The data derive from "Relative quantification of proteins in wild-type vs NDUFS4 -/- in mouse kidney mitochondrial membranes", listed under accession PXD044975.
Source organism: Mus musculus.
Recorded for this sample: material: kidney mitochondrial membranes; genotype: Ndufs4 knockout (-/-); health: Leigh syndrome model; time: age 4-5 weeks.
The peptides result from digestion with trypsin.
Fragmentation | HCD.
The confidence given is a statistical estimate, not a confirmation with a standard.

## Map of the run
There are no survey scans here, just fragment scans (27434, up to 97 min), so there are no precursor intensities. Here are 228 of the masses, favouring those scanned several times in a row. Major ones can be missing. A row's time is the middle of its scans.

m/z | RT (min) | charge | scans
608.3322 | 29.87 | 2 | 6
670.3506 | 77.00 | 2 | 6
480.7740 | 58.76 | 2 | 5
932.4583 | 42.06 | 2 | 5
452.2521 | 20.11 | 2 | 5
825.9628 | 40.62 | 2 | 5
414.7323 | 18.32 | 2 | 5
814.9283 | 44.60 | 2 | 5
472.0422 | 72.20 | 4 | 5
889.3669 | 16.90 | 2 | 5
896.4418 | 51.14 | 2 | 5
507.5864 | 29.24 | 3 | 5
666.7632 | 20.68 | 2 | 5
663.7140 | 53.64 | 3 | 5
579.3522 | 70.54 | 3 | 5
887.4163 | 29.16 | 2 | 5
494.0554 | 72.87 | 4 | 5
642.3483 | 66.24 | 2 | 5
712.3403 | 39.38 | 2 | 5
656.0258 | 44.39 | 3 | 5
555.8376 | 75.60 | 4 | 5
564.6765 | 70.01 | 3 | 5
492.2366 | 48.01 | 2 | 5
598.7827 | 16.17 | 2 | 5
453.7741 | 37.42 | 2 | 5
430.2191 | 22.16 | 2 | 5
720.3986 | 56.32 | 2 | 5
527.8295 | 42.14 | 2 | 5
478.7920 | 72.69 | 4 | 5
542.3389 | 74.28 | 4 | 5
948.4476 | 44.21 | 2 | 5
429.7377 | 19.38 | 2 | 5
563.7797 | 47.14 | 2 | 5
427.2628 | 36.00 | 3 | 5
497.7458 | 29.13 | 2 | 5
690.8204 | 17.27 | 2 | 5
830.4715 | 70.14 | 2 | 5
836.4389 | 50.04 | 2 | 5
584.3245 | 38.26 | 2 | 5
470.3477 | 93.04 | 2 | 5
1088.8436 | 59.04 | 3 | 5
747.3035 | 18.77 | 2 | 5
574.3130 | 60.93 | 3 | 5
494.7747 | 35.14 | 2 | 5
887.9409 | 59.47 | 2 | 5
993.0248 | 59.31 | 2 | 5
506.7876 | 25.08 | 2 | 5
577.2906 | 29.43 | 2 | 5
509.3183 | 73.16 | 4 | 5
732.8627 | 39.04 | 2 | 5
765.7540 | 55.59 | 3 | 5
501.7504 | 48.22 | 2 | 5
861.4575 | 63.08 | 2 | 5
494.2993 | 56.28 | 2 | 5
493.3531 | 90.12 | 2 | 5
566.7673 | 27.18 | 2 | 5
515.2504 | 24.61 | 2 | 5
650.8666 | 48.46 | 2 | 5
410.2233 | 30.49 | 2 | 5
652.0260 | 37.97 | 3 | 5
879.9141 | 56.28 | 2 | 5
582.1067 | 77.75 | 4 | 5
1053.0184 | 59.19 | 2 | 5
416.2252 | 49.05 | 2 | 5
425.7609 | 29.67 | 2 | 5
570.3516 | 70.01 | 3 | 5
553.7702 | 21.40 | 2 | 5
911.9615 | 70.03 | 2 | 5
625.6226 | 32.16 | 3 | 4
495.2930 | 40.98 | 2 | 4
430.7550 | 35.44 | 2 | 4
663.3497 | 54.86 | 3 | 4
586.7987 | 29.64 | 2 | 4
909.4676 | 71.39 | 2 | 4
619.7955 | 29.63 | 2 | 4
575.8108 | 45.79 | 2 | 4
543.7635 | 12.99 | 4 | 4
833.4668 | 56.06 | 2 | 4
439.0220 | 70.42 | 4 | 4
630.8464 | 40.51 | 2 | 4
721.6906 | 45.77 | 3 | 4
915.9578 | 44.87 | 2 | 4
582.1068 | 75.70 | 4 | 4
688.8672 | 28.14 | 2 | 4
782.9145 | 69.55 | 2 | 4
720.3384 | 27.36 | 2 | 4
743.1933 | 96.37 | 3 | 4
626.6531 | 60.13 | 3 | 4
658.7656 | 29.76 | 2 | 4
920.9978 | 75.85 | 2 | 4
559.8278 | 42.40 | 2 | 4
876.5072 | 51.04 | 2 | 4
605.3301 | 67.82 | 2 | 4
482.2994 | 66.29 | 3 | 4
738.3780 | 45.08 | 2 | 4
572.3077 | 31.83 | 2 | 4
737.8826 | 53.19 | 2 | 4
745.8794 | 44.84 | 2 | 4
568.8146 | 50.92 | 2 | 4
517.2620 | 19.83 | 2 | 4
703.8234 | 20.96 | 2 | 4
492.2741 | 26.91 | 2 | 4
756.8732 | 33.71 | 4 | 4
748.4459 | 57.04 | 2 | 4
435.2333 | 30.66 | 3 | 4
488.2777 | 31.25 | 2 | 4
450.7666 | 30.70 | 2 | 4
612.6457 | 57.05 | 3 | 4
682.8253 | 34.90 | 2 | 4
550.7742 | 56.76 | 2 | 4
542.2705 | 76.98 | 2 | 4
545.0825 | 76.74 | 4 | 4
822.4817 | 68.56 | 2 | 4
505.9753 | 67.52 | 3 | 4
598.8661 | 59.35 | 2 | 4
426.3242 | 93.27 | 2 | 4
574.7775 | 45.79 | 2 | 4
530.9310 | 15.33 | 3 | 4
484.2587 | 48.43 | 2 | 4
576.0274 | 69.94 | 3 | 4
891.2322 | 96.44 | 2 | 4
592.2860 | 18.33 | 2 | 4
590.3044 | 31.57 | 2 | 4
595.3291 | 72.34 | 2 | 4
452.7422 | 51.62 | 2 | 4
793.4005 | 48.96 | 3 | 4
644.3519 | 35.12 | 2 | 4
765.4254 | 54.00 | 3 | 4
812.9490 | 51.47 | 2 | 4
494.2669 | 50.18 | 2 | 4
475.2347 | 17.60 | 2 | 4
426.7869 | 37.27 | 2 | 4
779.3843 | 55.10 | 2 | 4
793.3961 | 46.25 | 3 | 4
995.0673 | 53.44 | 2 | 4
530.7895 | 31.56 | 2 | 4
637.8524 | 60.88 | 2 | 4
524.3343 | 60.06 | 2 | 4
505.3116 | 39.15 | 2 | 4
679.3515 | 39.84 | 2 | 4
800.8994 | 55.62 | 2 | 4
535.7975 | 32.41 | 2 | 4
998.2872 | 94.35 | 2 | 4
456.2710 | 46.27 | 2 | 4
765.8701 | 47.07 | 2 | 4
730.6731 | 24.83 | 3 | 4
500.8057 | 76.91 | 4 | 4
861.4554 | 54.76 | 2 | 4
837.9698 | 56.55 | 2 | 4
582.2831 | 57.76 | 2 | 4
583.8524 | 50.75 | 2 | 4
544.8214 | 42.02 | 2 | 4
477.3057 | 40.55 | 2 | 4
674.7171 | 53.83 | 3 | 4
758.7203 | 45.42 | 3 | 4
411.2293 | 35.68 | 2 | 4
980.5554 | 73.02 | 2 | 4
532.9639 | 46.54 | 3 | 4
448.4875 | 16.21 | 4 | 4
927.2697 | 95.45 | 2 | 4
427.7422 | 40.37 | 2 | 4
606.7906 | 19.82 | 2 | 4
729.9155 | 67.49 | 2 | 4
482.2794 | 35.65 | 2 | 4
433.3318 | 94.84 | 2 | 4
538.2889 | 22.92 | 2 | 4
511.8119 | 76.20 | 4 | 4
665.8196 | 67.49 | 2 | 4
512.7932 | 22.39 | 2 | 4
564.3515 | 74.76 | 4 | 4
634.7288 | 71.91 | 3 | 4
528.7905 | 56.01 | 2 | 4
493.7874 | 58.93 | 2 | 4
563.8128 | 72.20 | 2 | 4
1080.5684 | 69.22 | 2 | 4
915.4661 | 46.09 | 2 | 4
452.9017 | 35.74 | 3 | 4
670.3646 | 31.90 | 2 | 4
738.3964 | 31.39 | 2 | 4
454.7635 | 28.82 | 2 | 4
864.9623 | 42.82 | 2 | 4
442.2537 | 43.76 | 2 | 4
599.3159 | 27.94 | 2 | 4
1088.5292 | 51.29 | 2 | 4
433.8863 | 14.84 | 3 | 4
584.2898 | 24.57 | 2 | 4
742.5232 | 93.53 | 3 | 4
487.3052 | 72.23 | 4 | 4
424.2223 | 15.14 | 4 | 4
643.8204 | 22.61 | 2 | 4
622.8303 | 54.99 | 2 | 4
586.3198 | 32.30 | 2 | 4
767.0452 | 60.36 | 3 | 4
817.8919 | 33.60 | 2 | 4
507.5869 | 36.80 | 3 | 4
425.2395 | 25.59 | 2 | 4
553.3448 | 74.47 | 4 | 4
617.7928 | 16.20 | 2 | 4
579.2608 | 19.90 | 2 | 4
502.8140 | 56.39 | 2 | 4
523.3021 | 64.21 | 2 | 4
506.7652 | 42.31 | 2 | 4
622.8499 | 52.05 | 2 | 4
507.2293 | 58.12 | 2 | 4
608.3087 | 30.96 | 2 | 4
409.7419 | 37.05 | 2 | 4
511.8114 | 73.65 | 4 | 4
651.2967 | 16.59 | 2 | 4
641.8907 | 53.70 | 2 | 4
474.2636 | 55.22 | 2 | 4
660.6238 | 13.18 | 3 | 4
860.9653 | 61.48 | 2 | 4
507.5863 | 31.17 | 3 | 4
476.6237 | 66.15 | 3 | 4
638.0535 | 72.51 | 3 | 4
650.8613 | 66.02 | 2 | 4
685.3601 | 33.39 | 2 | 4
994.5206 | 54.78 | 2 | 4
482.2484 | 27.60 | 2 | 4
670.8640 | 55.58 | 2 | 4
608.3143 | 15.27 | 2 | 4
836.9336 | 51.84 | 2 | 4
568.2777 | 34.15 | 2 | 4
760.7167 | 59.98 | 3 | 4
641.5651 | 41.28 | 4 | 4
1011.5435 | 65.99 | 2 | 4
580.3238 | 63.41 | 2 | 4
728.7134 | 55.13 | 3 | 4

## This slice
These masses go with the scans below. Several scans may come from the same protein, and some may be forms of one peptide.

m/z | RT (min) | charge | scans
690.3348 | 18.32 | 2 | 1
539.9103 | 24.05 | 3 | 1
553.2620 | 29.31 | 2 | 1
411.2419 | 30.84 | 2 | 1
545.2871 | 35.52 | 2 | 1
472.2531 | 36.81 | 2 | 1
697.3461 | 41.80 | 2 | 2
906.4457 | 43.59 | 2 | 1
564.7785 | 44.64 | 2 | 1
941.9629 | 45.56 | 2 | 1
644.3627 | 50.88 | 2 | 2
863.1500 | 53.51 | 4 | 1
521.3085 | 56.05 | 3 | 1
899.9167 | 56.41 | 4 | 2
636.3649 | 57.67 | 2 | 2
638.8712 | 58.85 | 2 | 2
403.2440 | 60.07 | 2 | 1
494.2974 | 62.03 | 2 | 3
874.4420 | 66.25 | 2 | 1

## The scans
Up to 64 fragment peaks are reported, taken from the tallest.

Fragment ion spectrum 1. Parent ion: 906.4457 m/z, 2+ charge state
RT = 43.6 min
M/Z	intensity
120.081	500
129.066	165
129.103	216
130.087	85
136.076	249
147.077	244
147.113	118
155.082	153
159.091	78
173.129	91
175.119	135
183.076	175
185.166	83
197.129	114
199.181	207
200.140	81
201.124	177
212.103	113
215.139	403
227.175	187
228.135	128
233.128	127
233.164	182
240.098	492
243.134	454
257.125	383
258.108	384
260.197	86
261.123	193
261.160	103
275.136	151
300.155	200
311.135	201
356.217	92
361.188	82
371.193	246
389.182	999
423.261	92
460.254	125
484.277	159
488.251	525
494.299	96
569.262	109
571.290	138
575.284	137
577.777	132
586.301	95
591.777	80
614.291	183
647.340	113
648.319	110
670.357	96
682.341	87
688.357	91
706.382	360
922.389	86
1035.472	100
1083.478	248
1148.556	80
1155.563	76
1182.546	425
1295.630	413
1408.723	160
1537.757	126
What each peak is: y2 = 147.077; y3 = 275.136; b2 = 261.160; b5 = 614.291; b10 = 1083.478; b11 = 1182.546; b11^2 = 591.777; b12 = 1295.630; b12^2 = 648.319; b13 = 1408.723; b14 = 1537.757; y2-H2O = 129.066; y3-H2O = 257.125; y3-NH3 = 258.108; a2 = 233.164; a5 = 586.301; internal-PGG = 212.103; internal-LLE = 356.217; internal-LEQ = 371.193; internal-LLEQ = 484.277; internal-PGGEEV = 569.262; imm. F = 120.081
Proposed peptide: FLSEHPGGEEVLLEQAG
Probability: 0.99

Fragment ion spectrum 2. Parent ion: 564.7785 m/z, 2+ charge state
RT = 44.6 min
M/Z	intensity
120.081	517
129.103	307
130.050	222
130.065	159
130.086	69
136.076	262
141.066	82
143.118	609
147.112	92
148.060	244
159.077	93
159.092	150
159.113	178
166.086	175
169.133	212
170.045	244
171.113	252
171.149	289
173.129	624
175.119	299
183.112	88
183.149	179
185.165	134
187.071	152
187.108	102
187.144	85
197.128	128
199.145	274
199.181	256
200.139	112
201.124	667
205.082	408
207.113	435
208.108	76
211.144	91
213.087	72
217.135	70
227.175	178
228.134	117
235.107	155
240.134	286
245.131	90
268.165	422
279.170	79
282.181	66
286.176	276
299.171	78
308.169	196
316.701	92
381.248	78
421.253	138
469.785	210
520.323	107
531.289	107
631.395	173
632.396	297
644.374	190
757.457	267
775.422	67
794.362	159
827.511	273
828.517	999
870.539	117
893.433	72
What each peak is: y1 = 148.060; y2 = 205.082; b2 = 171.113; b3 = 308.169; b4 = 421.253; b5 = 520.323; y1-H2O = 130.050; y2-H2O = 187.071; b7-H2O = 775.422; a2 = 143.118; imm. W = 159.092
Proposed peptide: LGHLVSWMGE
Probability: 0.99

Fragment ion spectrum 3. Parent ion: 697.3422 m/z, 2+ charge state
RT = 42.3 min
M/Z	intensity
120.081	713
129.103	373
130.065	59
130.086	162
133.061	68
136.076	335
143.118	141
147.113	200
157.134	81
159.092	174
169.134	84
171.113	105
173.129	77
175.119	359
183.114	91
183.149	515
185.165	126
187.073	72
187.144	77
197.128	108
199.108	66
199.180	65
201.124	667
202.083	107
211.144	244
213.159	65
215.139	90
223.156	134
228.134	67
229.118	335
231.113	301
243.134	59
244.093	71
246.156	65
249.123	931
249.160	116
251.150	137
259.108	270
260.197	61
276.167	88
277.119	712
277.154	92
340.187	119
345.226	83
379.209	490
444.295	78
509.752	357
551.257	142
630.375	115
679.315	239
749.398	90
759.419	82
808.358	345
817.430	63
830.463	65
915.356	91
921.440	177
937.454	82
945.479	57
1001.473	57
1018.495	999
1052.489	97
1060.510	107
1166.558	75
What each peak is: y1 = 175.119; y3 = 379.209; y5 = 551.257; y6 = 679.315; y7 = 808.358; y8 = 921.440; y9 = 1018.495; y9^2 = 509.752; b2 = 277.119; y9-NH3 = 1001.473; b2-H2O = 259.108; a2 = 249.123; internal-VP-CO = 169.134; internal-PL-CO = 183.149; internal-VP = 197.128; internal-PL = 211.144; internal-LE-CO = 215.139; internal-LE = 243.134; internal-PLE = 340.187; imm. F = 120.081
Proposed peptide: EFVPLEQGDGFR
Probability: 0.99

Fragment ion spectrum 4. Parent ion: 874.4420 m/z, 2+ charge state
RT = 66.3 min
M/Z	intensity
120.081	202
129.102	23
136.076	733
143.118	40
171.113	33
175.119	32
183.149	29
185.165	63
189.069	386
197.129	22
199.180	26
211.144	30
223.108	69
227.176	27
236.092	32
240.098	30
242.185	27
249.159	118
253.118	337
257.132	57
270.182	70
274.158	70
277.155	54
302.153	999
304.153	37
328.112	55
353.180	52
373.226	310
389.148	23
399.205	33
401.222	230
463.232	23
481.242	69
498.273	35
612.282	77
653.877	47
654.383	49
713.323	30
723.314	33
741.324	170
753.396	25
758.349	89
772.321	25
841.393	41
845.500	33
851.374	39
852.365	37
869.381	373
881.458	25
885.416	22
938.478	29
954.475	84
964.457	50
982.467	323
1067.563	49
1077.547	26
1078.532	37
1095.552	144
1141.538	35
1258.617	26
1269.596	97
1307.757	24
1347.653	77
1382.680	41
What each peak is: y2 = 253.118; y12 = 1347.653; b2 = 189.069; b3 = 302.153; b4 = 401.222; b5 = 498.273; b8 = 753.396; b9 = 881.458; b11 = 1141.538; b12 = 1269.596; b13 = 1382.680; y9-H2O = 1078.532; a3 = 274.158; a4 = 373.226; internal-GL-CO = 143.118; internal-GL = 171.113; internal-VP = 197.129; internal-LL-CO = 199.180; internal-LL = 227.176; internal-LY-CO = 249.159; internal-GLV = 270.182; internal-LY = 277.155; internal-PPGT = 353.180; internal-QME = 389.148; internal-PPGTQ = 481.242; internal-PPGTQM = 612.282; imm. Y = 136.076
Proposed peptide: MGLVPPGTQMEQLLYA
Probability: 0.99

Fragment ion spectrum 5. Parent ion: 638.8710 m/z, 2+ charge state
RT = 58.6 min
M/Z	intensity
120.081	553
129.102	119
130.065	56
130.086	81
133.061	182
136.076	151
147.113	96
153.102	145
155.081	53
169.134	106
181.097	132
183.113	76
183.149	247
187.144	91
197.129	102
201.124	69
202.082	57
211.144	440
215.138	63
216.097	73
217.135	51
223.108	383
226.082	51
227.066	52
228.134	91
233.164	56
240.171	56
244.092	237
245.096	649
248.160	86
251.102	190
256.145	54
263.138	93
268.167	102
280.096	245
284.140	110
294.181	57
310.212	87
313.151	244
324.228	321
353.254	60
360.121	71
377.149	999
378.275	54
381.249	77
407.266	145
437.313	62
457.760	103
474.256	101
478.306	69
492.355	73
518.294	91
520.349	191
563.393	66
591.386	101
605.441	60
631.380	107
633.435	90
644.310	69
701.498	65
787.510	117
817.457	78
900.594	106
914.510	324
What each peak is: y1 = 133.061; y2 = 280.096; y3 = 377.149; y6 = 644.310; b2 = 211.144; b3 = 310.212; b4 = 407.266; b5 = 520.349; b6 = 633.435; b8 = 787.510; b9 = 900.594; y2-CH4SO = 216.097; y3-CH4SO = 313.151; y3-NH3 = 360.121; a2 = 183.149; a5 = 492.355; a6 = 605.441; internal-LPG = 268.167; internal-PVP = 294.181; internal-PIL = 324.228; internal-ILPG = 381.249; internal-PILPG = 478.306; internal-PILPGL = 591.386
Proposed peptide: IPVPILPGLPM[Oxidation]N
Probability: 0.99

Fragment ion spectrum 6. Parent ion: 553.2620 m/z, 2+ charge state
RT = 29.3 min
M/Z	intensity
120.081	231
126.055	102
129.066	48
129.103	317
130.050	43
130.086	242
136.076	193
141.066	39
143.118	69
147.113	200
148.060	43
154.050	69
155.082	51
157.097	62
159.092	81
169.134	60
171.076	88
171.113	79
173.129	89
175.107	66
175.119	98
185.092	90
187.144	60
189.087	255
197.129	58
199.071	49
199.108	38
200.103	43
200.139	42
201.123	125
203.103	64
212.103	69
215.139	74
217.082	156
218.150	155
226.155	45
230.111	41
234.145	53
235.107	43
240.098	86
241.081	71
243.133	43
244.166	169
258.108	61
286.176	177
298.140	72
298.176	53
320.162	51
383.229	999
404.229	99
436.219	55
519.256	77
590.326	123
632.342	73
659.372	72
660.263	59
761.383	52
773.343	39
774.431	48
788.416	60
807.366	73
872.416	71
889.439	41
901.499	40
What each peak is: y1 = 147.113; y2 = 218.150; y3 = 404.229; y4 = 519.256; y5 = 632.342; y6 = 761.383; y7 = 889.439; b2 = 217.082; y1-H2O = 129.103; y1-NH3 = 130.086; y2-H2O = 200.139; y2-NH3 = 201.123; y7-NH3 = 872.416; y7-H2O^2 = 436.219; b2-H2O = 199.071; a2 = 189.087; imm. W = 159.092
Proposed peptide: SEQELDWAK
Probability: 0.99

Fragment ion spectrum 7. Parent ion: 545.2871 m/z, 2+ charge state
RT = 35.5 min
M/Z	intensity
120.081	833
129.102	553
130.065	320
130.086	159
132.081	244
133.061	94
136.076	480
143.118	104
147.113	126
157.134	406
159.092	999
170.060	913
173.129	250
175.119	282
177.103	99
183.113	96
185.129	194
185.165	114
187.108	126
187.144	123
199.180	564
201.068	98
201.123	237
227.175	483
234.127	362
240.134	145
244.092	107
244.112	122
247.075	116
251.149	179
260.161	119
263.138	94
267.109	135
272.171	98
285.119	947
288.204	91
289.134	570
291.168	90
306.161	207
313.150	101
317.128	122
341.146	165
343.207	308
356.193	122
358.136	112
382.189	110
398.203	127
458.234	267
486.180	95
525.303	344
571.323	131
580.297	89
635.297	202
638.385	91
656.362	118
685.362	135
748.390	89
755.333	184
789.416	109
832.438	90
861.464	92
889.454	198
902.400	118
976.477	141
What each peak is: y1 = 175.119; y2 = 272.171; y3 = 343.207; y4 = 458.234; y5 = 571.323; y6 = 685.362; y7 = 832.438; y8 = 889.454; y9 = 976.477; b2 = 201.123; b2-H2O = 183.113; b3-H2O = 240.134; a2 = 173.129; imm. F = 120.081
Proposed peptide: LSGFNIDAPR
Probability: 0.99

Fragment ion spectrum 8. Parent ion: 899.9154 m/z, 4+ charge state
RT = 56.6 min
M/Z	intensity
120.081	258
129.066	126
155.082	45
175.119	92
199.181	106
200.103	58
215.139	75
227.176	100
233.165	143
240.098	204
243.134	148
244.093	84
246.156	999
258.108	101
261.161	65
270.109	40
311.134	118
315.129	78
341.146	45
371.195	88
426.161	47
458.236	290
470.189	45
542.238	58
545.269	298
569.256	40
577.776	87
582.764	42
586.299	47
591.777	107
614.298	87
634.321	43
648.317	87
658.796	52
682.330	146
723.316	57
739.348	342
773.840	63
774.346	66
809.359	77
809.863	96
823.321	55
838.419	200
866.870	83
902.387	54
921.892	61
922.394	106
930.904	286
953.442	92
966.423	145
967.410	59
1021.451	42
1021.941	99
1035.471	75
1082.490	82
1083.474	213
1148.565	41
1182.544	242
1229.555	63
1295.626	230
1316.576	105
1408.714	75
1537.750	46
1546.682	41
Compared with scan 1, this peptide measures about 1784.76 Da heavier. The peaks in common include that scan's b5, b10, b11, b11^2, b12, b12^2, b13 and b14.
What each peak is: y1 = 175.119; y2 = 246.156; y4 = 458.236; y5 = 545.269; y6 = 682.330; y7 = 739.348; y8 = 838.419; y9 = 953.442; y10 = 1082.490; y11 = 1229.555; y12 = 1316.576; y12^2 = 658.796; y13^2 = 723.316; y14 = 1546.682; y14^2 = 773.840; y15^2 = 809.359; y16^2 = 866.870; y17^2 = 902.387; y18^2 = 930.904; y19^2 = 966.423; b2 = 261.161; b5 = 614.298; b10 = 1083.474; b10^2 = 542.238; b11 = 1182.544; b11^2 = 591.777; b12 = 1295.626; b12^2 = 648.317; b13 = 1408.714; b14 = 1537.750; y18-H2O^2 = 921.892; y18-NH3^2 = 922.394; y20-H2O^2 = 1021.451; y20-NH3^2 = 1021.941; b11-H2O^2 = 582.764; a2 = 233.165; a5 = 586.299; internal-AG = 129.066; internal-PG = 155.082; internal-LL-CO = 199.181; internal-QA = 200.103; internal-LE-CO = 215.139; internal-LL = 227.176; internal-EQ-H2O = 240.098; internal-LE = 243.134; internal-GGE = 244.093; internal-EQ = 258.108; internal-AGAD = 315.129; internal-PGGE = 341.146; internal-LEQ = 371.195; internal-PGGEE = 470.189; internal-PGGEEV = 569.256; imm. F = 120.081; y14^2+i = 774.346; y15^2+i = 809.863
Proposed peptide: FLSEHPGGEEVLLEQAGADATESFEDVGHSPDAR
Probability: 0.99

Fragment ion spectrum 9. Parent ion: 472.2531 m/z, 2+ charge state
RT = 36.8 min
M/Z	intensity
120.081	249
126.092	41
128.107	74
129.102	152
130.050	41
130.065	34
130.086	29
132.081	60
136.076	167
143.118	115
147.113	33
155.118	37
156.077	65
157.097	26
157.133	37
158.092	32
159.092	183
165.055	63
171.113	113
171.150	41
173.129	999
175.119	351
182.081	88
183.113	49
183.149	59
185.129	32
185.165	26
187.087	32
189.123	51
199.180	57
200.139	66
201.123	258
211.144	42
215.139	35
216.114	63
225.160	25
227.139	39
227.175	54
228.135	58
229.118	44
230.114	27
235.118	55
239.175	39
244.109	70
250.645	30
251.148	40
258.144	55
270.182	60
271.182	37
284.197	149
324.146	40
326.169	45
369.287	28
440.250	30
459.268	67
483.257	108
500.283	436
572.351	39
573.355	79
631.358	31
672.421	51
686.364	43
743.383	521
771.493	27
What each peak is: y1 = 175.119; y4 = 500.283; y4^2 = 250.645; y5 = 686.364; y6 = 743.383; b2 = 201.123; b3 = 258.144; y1-NH3 = 158.092; y4-NH3 = 483.257; b2-H2O = 183.113; a2 = 173.129; internal-VG-CO = 129.102; internal-VG = 157.097; internal-PL-CO = 183.149; internal-PL = 211.144; internal-GW-CO = 216.114; internal-LD = 229.118; internal-GW = 244.109; internal-PLD = 326.169; imm. W = 159.092
Proposed peptide: TVGWPLDR
Probability: 0.95

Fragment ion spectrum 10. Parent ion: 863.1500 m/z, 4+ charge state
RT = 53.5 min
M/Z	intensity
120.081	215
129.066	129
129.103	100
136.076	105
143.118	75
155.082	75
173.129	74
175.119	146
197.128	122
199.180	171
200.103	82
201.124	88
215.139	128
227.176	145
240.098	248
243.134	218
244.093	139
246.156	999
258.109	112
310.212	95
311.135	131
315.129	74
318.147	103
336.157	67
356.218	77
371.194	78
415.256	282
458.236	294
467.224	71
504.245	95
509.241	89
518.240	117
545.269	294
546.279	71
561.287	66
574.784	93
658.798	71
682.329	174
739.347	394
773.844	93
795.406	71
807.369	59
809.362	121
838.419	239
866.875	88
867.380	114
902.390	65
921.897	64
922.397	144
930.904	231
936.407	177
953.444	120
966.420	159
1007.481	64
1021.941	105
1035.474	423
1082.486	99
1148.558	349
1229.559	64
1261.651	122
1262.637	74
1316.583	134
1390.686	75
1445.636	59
Compared with scan 8, the neutral mass is about 147.06 Da lighter. Recurring here: that scan's y12, y12^2, y14^2, y15^2, y16^2, y17^2, y18^2 and y19^2. Moved by the same mass, divided by the ion's charge: scan 8's b5 to 467.224 (b4 here), b10 to 936.407 (b9 here), b11 to 1035.474 (b10 here), b11^2 to 518.240 (b10^2 here), b12 to 1148.558 (b11 here).
What each peak is: y1 = 175.119; y2 = 246.156; y4 = 458.236; y5 = 545.269; y6 = 682.329; y7 = 739.347; y8 = 838.419; y9 = 953.444; y10 = 1082.486; y11 = 1229.559; y12 = 1316.583; y12^2 = 658.798; y13 = 1445.636; y14^2 = 773.844; y15^2 = 809.362; y16^2 = 866.875; y17^2 = 902.390; y18^2 = 930.904; y19^2 = 966.420; b2 = 201.124; b4 = 467.224; b8 = 807.369; b9 = 936.407; b10 = 1035.474; b10^2 = 518.240; b11 = 1148.558; b11^2 = 574.784; b12 = 1261.651; b13 = 1390.686; y18-H2O^2 = 921.897; y18-NH3^2 = 922.397; y20-NH3^2 = 1021.941; b10-H2O^2 = 509.241; a2 = 173.129; a10 = 1007.481; internal-AG = 129.066; internal-PG = 155.082; internal-LL-CO = 199.180; internal-QA = 200.103; internal-LE-CO = 215.139; internal-LL = 227.176; internal-EQ-H2O = 240.098; internal-LE = 243.134; internal-GGE = 244.093; internal-EQ = 258.109; internal-AGAD = 315.129; internal-LLE = 356.218; internal-LEQ = 371.194; imm. F = 120.081; y16^2+i = 867.380
Proposed peptide: LSEHPGGEEVLLEQAGADATESFEDVGHSPDAR
Probability: 0.99

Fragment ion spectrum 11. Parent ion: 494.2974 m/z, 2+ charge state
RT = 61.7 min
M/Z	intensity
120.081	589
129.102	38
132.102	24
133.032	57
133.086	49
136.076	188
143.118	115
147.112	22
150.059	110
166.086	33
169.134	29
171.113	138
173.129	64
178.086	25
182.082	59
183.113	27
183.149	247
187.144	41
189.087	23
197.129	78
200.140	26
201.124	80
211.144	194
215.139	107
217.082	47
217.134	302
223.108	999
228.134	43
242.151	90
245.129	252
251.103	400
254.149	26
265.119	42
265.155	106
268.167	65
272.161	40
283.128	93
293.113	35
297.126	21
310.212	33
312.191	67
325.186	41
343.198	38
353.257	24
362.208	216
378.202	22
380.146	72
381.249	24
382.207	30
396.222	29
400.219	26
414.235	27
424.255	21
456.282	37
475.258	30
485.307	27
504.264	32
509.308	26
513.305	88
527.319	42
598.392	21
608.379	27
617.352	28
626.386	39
What each peak is: y2 = 265.155; y3 = 362.208; b2 = 171.113; b3 = 242.151; b5 = 456.282; b6 = 513.305; b7 = 626.386; b7-H2O = 608.379; a2 = 143.118; a6 = 485.307; a7 = 598.392; internal-LTG-H2O = 254.149; internal-GLP = 268.167; internal-LTG = 272.161; internal-ALTG = 343.198; imm. F = 120.081
Proposed peptide: VAALTGLPFV
Probability: 0.95

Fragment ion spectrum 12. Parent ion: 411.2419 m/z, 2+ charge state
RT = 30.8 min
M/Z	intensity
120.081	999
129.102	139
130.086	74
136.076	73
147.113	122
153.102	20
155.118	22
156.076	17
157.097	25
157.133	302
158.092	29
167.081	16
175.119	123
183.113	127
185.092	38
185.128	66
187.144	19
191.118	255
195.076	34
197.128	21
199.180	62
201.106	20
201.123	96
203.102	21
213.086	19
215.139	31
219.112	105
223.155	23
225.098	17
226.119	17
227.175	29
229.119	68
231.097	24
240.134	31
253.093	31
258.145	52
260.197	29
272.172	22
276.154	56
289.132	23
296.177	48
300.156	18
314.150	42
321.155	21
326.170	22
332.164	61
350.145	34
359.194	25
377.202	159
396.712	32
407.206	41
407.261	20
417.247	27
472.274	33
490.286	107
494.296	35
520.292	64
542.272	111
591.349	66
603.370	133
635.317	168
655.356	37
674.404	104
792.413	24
What each peak is: y1 = 147.113; y2 = 276.154; y3 = 377.202; y4 = 490.286; y5 = 603.370; y6 = 674.404; b2 = 219.112; y1-H2O = 129.102; y1-NH3 = 130.086; y2-H2O = 258.145; y3-H2O = 359.194; y4-H2O = 472.274; a2 = 191.118; internal-LT-CO = 187.144; internal-LT-H2O = 197.128; internal-IL-CO = 199.180; internal-TE-CO = 203.102; internal-TE-H2O = 213.086; internal-LT = 215.139; internal-IL = 227.175; internal-TE = 231.097; imm. F = 120.081
Proposed peptide: FAILTEK
Probability: 0.99
Probably co-isolated: ALDLTMR [z=2] - y1 = 175.119; b2 = 185.128; b3 = 300.156; y3 = 407.206; y4 = 520.292; y5 = 635.317

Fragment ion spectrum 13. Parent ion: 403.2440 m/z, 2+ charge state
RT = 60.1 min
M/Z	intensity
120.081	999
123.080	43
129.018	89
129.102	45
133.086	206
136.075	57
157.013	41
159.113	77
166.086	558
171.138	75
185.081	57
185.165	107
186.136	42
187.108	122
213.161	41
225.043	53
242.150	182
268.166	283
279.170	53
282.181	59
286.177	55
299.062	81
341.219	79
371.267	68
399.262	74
What each peak is: y1 = 166.086; y2 = 279.170; b2 = 187.108; b3 = 286.177; b4 = 399.262; b3-H2O = 268.166; a2 = 159.113; a4 = 371.267; internal-VI-CO = 185.165; internal-VI = 213.161; internal-IQ = 242.150; internal-VIQ = 341.219; imm. F = 120.081
Proposed peptide: VSVIQLF
Probability: 0.50
Runners-up: VSVLQLF, probability 0.50
The sequence fits with Ile and with Leu.

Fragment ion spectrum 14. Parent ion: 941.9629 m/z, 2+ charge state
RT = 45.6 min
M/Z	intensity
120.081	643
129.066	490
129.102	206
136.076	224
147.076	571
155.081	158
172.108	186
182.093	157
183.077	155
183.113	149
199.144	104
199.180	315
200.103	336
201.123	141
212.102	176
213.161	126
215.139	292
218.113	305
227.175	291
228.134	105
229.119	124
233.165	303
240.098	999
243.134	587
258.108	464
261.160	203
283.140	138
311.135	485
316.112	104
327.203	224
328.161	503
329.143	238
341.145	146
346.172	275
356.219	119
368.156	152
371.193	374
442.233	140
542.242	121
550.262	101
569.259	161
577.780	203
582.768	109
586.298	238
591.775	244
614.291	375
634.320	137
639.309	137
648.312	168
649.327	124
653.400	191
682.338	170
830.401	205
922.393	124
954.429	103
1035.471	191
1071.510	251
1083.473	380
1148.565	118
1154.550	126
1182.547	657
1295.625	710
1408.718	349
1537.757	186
Relative to scan 1, this peptide measures about 71.03 Da heavier. Recurring here: scan 1's b5, b10, b11, b11^2, b12, b12^2, b13 and b14. Moved by the same mass: that scan's y2 to 218.113 (y3 here), y3 to 346.172 (y4 here).
What each peak is: y2 = 147.076; y3 = 218.113; y4 = 346.172; b2 = 261.160; b5 = 614.291; b9 = 954.429; b10 = 1083.473; b10^2 = 542.242; b11 = 1182.547; b11^2 = 591.775; b12 = 1295.625; b12^2 = 648.312; b13 = 1408.718; b14 = 1537.757; y2-H2O = 129.066; y3-H2O = 200.103; y4-H2O = 328.161; y4-NH3 = 329.143; b11-H2O^2 = 582.768; b12-H2O^2 = 639.309; a2 = 233.165; a5 = 586.298; a11 = 1154.550; internal-PGG = 212.102; internal-GEE = 316.112; internal-PGGE = 341.145; internal-LLE = 356.219; internal-LEQ = 371.193; internal-LEQA = 442.233; internal-PGGEEV = 569.259; imm. F = 120.081
Proposed peptide: FLSEHPGGEEVLLEQAGA
Probability: 0.99

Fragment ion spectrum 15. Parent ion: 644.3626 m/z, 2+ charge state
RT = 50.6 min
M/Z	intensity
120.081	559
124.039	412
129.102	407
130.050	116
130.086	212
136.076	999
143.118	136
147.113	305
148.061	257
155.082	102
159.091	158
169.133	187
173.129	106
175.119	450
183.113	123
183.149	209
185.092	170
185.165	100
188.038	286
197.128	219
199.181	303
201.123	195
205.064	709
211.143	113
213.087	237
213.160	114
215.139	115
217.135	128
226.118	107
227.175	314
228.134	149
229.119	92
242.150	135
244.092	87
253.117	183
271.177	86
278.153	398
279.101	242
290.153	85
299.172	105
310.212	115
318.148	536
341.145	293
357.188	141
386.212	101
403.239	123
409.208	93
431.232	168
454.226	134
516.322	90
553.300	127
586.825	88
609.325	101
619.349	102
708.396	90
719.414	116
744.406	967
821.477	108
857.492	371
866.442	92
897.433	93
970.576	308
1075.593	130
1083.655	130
What each peak is: y1 = 175.119; y6 = 744.406; y7 = 857.492; y8 = 970.576; y9 = 1083.655; b2 = 205.064; b3 = 318.148; b4 = 431.232; a3 = 290.153; a4 = 403.239; internal-LPV = 310.212
Proposed peptide: GM[Oxidation]ILLPVIMER
Probability: 0.99

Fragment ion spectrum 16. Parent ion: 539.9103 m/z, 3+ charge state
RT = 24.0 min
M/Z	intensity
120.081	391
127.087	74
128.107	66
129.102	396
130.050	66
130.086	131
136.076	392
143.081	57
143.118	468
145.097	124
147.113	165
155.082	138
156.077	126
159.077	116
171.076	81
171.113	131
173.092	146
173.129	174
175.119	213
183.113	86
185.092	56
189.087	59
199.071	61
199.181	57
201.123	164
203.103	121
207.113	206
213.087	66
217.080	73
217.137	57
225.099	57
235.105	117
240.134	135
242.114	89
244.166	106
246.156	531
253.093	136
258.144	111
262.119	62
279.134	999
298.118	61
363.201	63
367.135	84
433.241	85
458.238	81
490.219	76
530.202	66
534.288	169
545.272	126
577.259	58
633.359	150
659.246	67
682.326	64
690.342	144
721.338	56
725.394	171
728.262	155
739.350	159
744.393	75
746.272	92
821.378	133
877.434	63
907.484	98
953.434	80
Compared with scan 10, the neutral mass is about 1831.86 Da lighter. Shared peaks include that scan's y1, y2, y4, y5, y6, y7 and y9.
What each peak is: y1 = 175.119; y2 = 246.156; y4 = 458.238; y5 = 545.272; y6 = 682.326; y7 = 739.350; y9 = 953.434; b2 = 173.092; y7-H2O = 721.338; b2-H2O = 155.082; a2 = 145.097; imm. F = 120.081
Proposed peptide: ATESFEDVGHSPDAR
Probability: 0.99

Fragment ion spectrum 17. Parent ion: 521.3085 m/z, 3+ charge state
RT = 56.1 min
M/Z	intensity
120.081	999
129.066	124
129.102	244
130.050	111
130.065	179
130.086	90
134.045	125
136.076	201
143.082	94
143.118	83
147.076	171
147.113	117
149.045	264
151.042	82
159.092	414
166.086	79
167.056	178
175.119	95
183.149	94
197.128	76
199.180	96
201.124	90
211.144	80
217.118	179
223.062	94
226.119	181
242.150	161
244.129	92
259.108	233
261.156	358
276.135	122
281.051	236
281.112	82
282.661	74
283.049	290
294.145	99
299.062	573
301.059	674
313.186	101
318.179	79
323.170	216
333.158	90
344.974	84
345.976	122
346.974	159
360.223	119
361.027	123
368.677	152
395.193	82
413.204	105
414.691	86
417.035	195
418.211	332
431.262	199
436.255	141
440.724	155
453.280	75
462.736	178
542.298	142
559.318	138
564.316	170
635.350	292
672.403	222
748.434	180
What each peak is: y1 = 147.113; y2 = 261.156; y3 = 360.223; y4 = 431.262; y5 = 559.318; y6 = 672.403; b2 = 143.082; y1-H2O = 129.102; y1-NH3 = 130.086; y2-NH3 = 244.129; y5-NH3 = 542.298
Proposed peptide: AAPPQLQALLQAVNK
Probability: 0.90

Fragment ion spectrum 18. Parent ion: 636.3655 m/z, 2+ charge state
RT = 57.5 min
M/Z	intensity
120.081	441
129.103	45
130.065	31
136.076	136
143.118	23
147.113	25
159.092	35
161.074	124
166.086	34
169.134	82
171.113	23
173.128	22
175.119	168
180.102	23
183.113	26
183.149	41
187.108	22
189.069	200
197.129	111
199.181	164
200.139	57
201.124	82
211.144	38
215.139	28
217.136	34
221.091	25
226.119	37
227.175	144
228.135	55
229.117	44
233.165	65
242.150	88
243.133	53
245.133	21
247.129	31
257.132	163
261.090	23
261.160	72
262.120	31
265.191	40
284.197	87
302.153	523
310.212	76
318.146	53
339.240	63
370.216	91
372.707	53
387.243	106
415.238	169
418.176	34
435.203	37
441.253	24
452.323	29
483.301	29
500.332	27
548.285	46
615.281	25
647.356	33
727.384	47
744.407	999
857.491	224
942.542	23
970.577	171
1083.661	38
Relative to scan 15, the neutral mass is about 15.99 Da lighter. The peaks in common include that scan's y1, y6, y7, y8 and y9. Moved by the same mass: scan 15's b2 to 189.069, b3 to 302.153, b4 to 415.238.
What each peak is: y1 = 175.119; y3 = 435.203; y4 = 548.285; y5 = 647.356; y6 = 744.407; y6^2 = 372.707; y7 = 857.491; y8 = 970.577; y9 = 1083.661; b2 = 189.069; b3 = 302.153; b4 = 415.238; y3-NH3 = 418.176; y6-NH3 = 727.384; a2 = 161.074; a4 = 387.243; internal-PV-CO = 169.134; internal-LP-CO = 183.149; internal-PV = 197.129; internal-IL-CO = 199.181; internal-LP = 211.144; internal-MI-CO = 217.136; internal-IL = 227.175; internal-MI = 245.133; internal-ME = 261.090; internal-LPV = 310.212; internal-PVIM = 441.253
Proposed peptide: GMILLPVIMER
Probability: 0.99

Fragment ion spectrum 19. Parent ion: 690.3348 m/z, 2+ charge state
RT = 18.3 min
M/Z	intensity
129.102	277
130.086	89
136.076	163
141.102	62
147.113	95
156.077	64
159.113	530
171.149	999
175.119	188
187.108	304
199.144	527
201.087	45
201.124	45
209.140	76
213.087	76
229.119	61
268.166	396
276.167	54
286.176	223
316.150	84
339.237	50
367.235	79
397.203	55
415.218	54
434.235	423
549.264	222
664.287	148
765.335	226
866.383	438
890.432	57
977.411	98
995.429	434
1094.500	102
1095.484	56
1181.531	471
What each peak is: y1 = 175.119; y2 = 276.167; y4 = 434.235; y5 = 549.264; y6 = 664.287; y7 = 765.335; y8 = 866.383; y9 = 995.429; y10 = 1094.500; y11 = 1181.531; b2 = 199.144; b3 = 286.176; y9-H2O = 977.411; b3-H2O = 268.166; b4-H2O = 367.235; a2 = 171.149; internal-VS-CO = 159.113; internal-VS = 187.108; internal-VE-CO = 201.124; internal-VE = 229.119; internal-SVE = 316.150; internal-VSVE = 415.218
Proposed peptide: VVSVETTDDGTTR
Probability: 0.99

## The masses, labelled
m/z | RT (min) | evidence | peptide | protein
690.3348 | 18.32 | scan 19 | VVSVETTDDGTTR | Ctnnd1
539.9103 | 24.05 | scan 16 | ATESFEDVGHSPDAR | Cyb5b
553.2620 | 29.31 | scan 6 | SEQELDWAK | Sfxn2
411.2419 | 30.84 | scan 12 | FAILTEK | Etfdh
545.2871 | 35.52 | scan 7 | LSGFNIDAPR | Sfxn2
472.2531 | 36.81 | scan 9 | TVGWPLDR | Etfdh
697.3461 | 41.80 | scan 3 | EFVPLEQGDGFR | Etfdh
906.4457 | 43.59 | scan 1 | FLSEHPGGEEVLLEQAG | Cyb5b
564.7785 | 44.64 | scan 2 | LGHLVSWMGE | Etfdh
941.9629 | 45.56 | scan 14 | FLSEHPGGEEVLLEQAGA | Cyb5b
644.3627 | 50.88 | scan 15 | GM[Oxidation]ILLPVIMER | Sfxn2
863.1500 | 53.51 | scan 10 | LSEHPGGEEVLLEQAGADATESFEDVGHSPDAR | Cyb5b
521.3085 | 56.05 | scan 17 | AAPPQLQALLQAVNK | Pxmp4
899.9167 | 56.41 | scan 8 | FLSEHPGGEEVLLEQAGADATESFEDVGHSPDAR | Cyb5b
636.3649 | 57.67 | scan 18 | GMILLPVIMER | Sfxn2
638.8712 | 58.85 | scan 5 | IPVPILPGLPM[Oxidation]N | Etfdh
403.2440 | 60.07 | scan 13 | VSVIQLF (I or L uncertain) | Slc2a2 (or a close relative)
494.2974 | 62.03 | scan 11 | VAALTGLPFV | Fh
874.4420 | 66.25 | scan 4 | MGLVPPGTQMEQLLYA | Sfxn2

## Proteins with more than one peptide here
- Scans 1, 8, 10, 14 and 16: 5 peptides of Cytochrome b5 type B (Cyb5b, Q9CQX2). These scans cover residues 51-84 of its 146 residues.
- Scans 2, 3, 5, 9 and 12: 5 peptides of Electron transfer flavoprotein-ubiquinone oxidoreductase, mitochondrial (Etfdh, Q921G7). These scans cover residues 146-152, 155-166, 175-184, 293-300 and 566-577 of its 616 residues.
- Scans 4, 6, 7, 15 and 18: 4 peptides of Sideroflexin-2 (Sfxn2, Q925N2). These scans cover residues 5-14, 39-47, 55-70 and 239-249 of its 322 residues.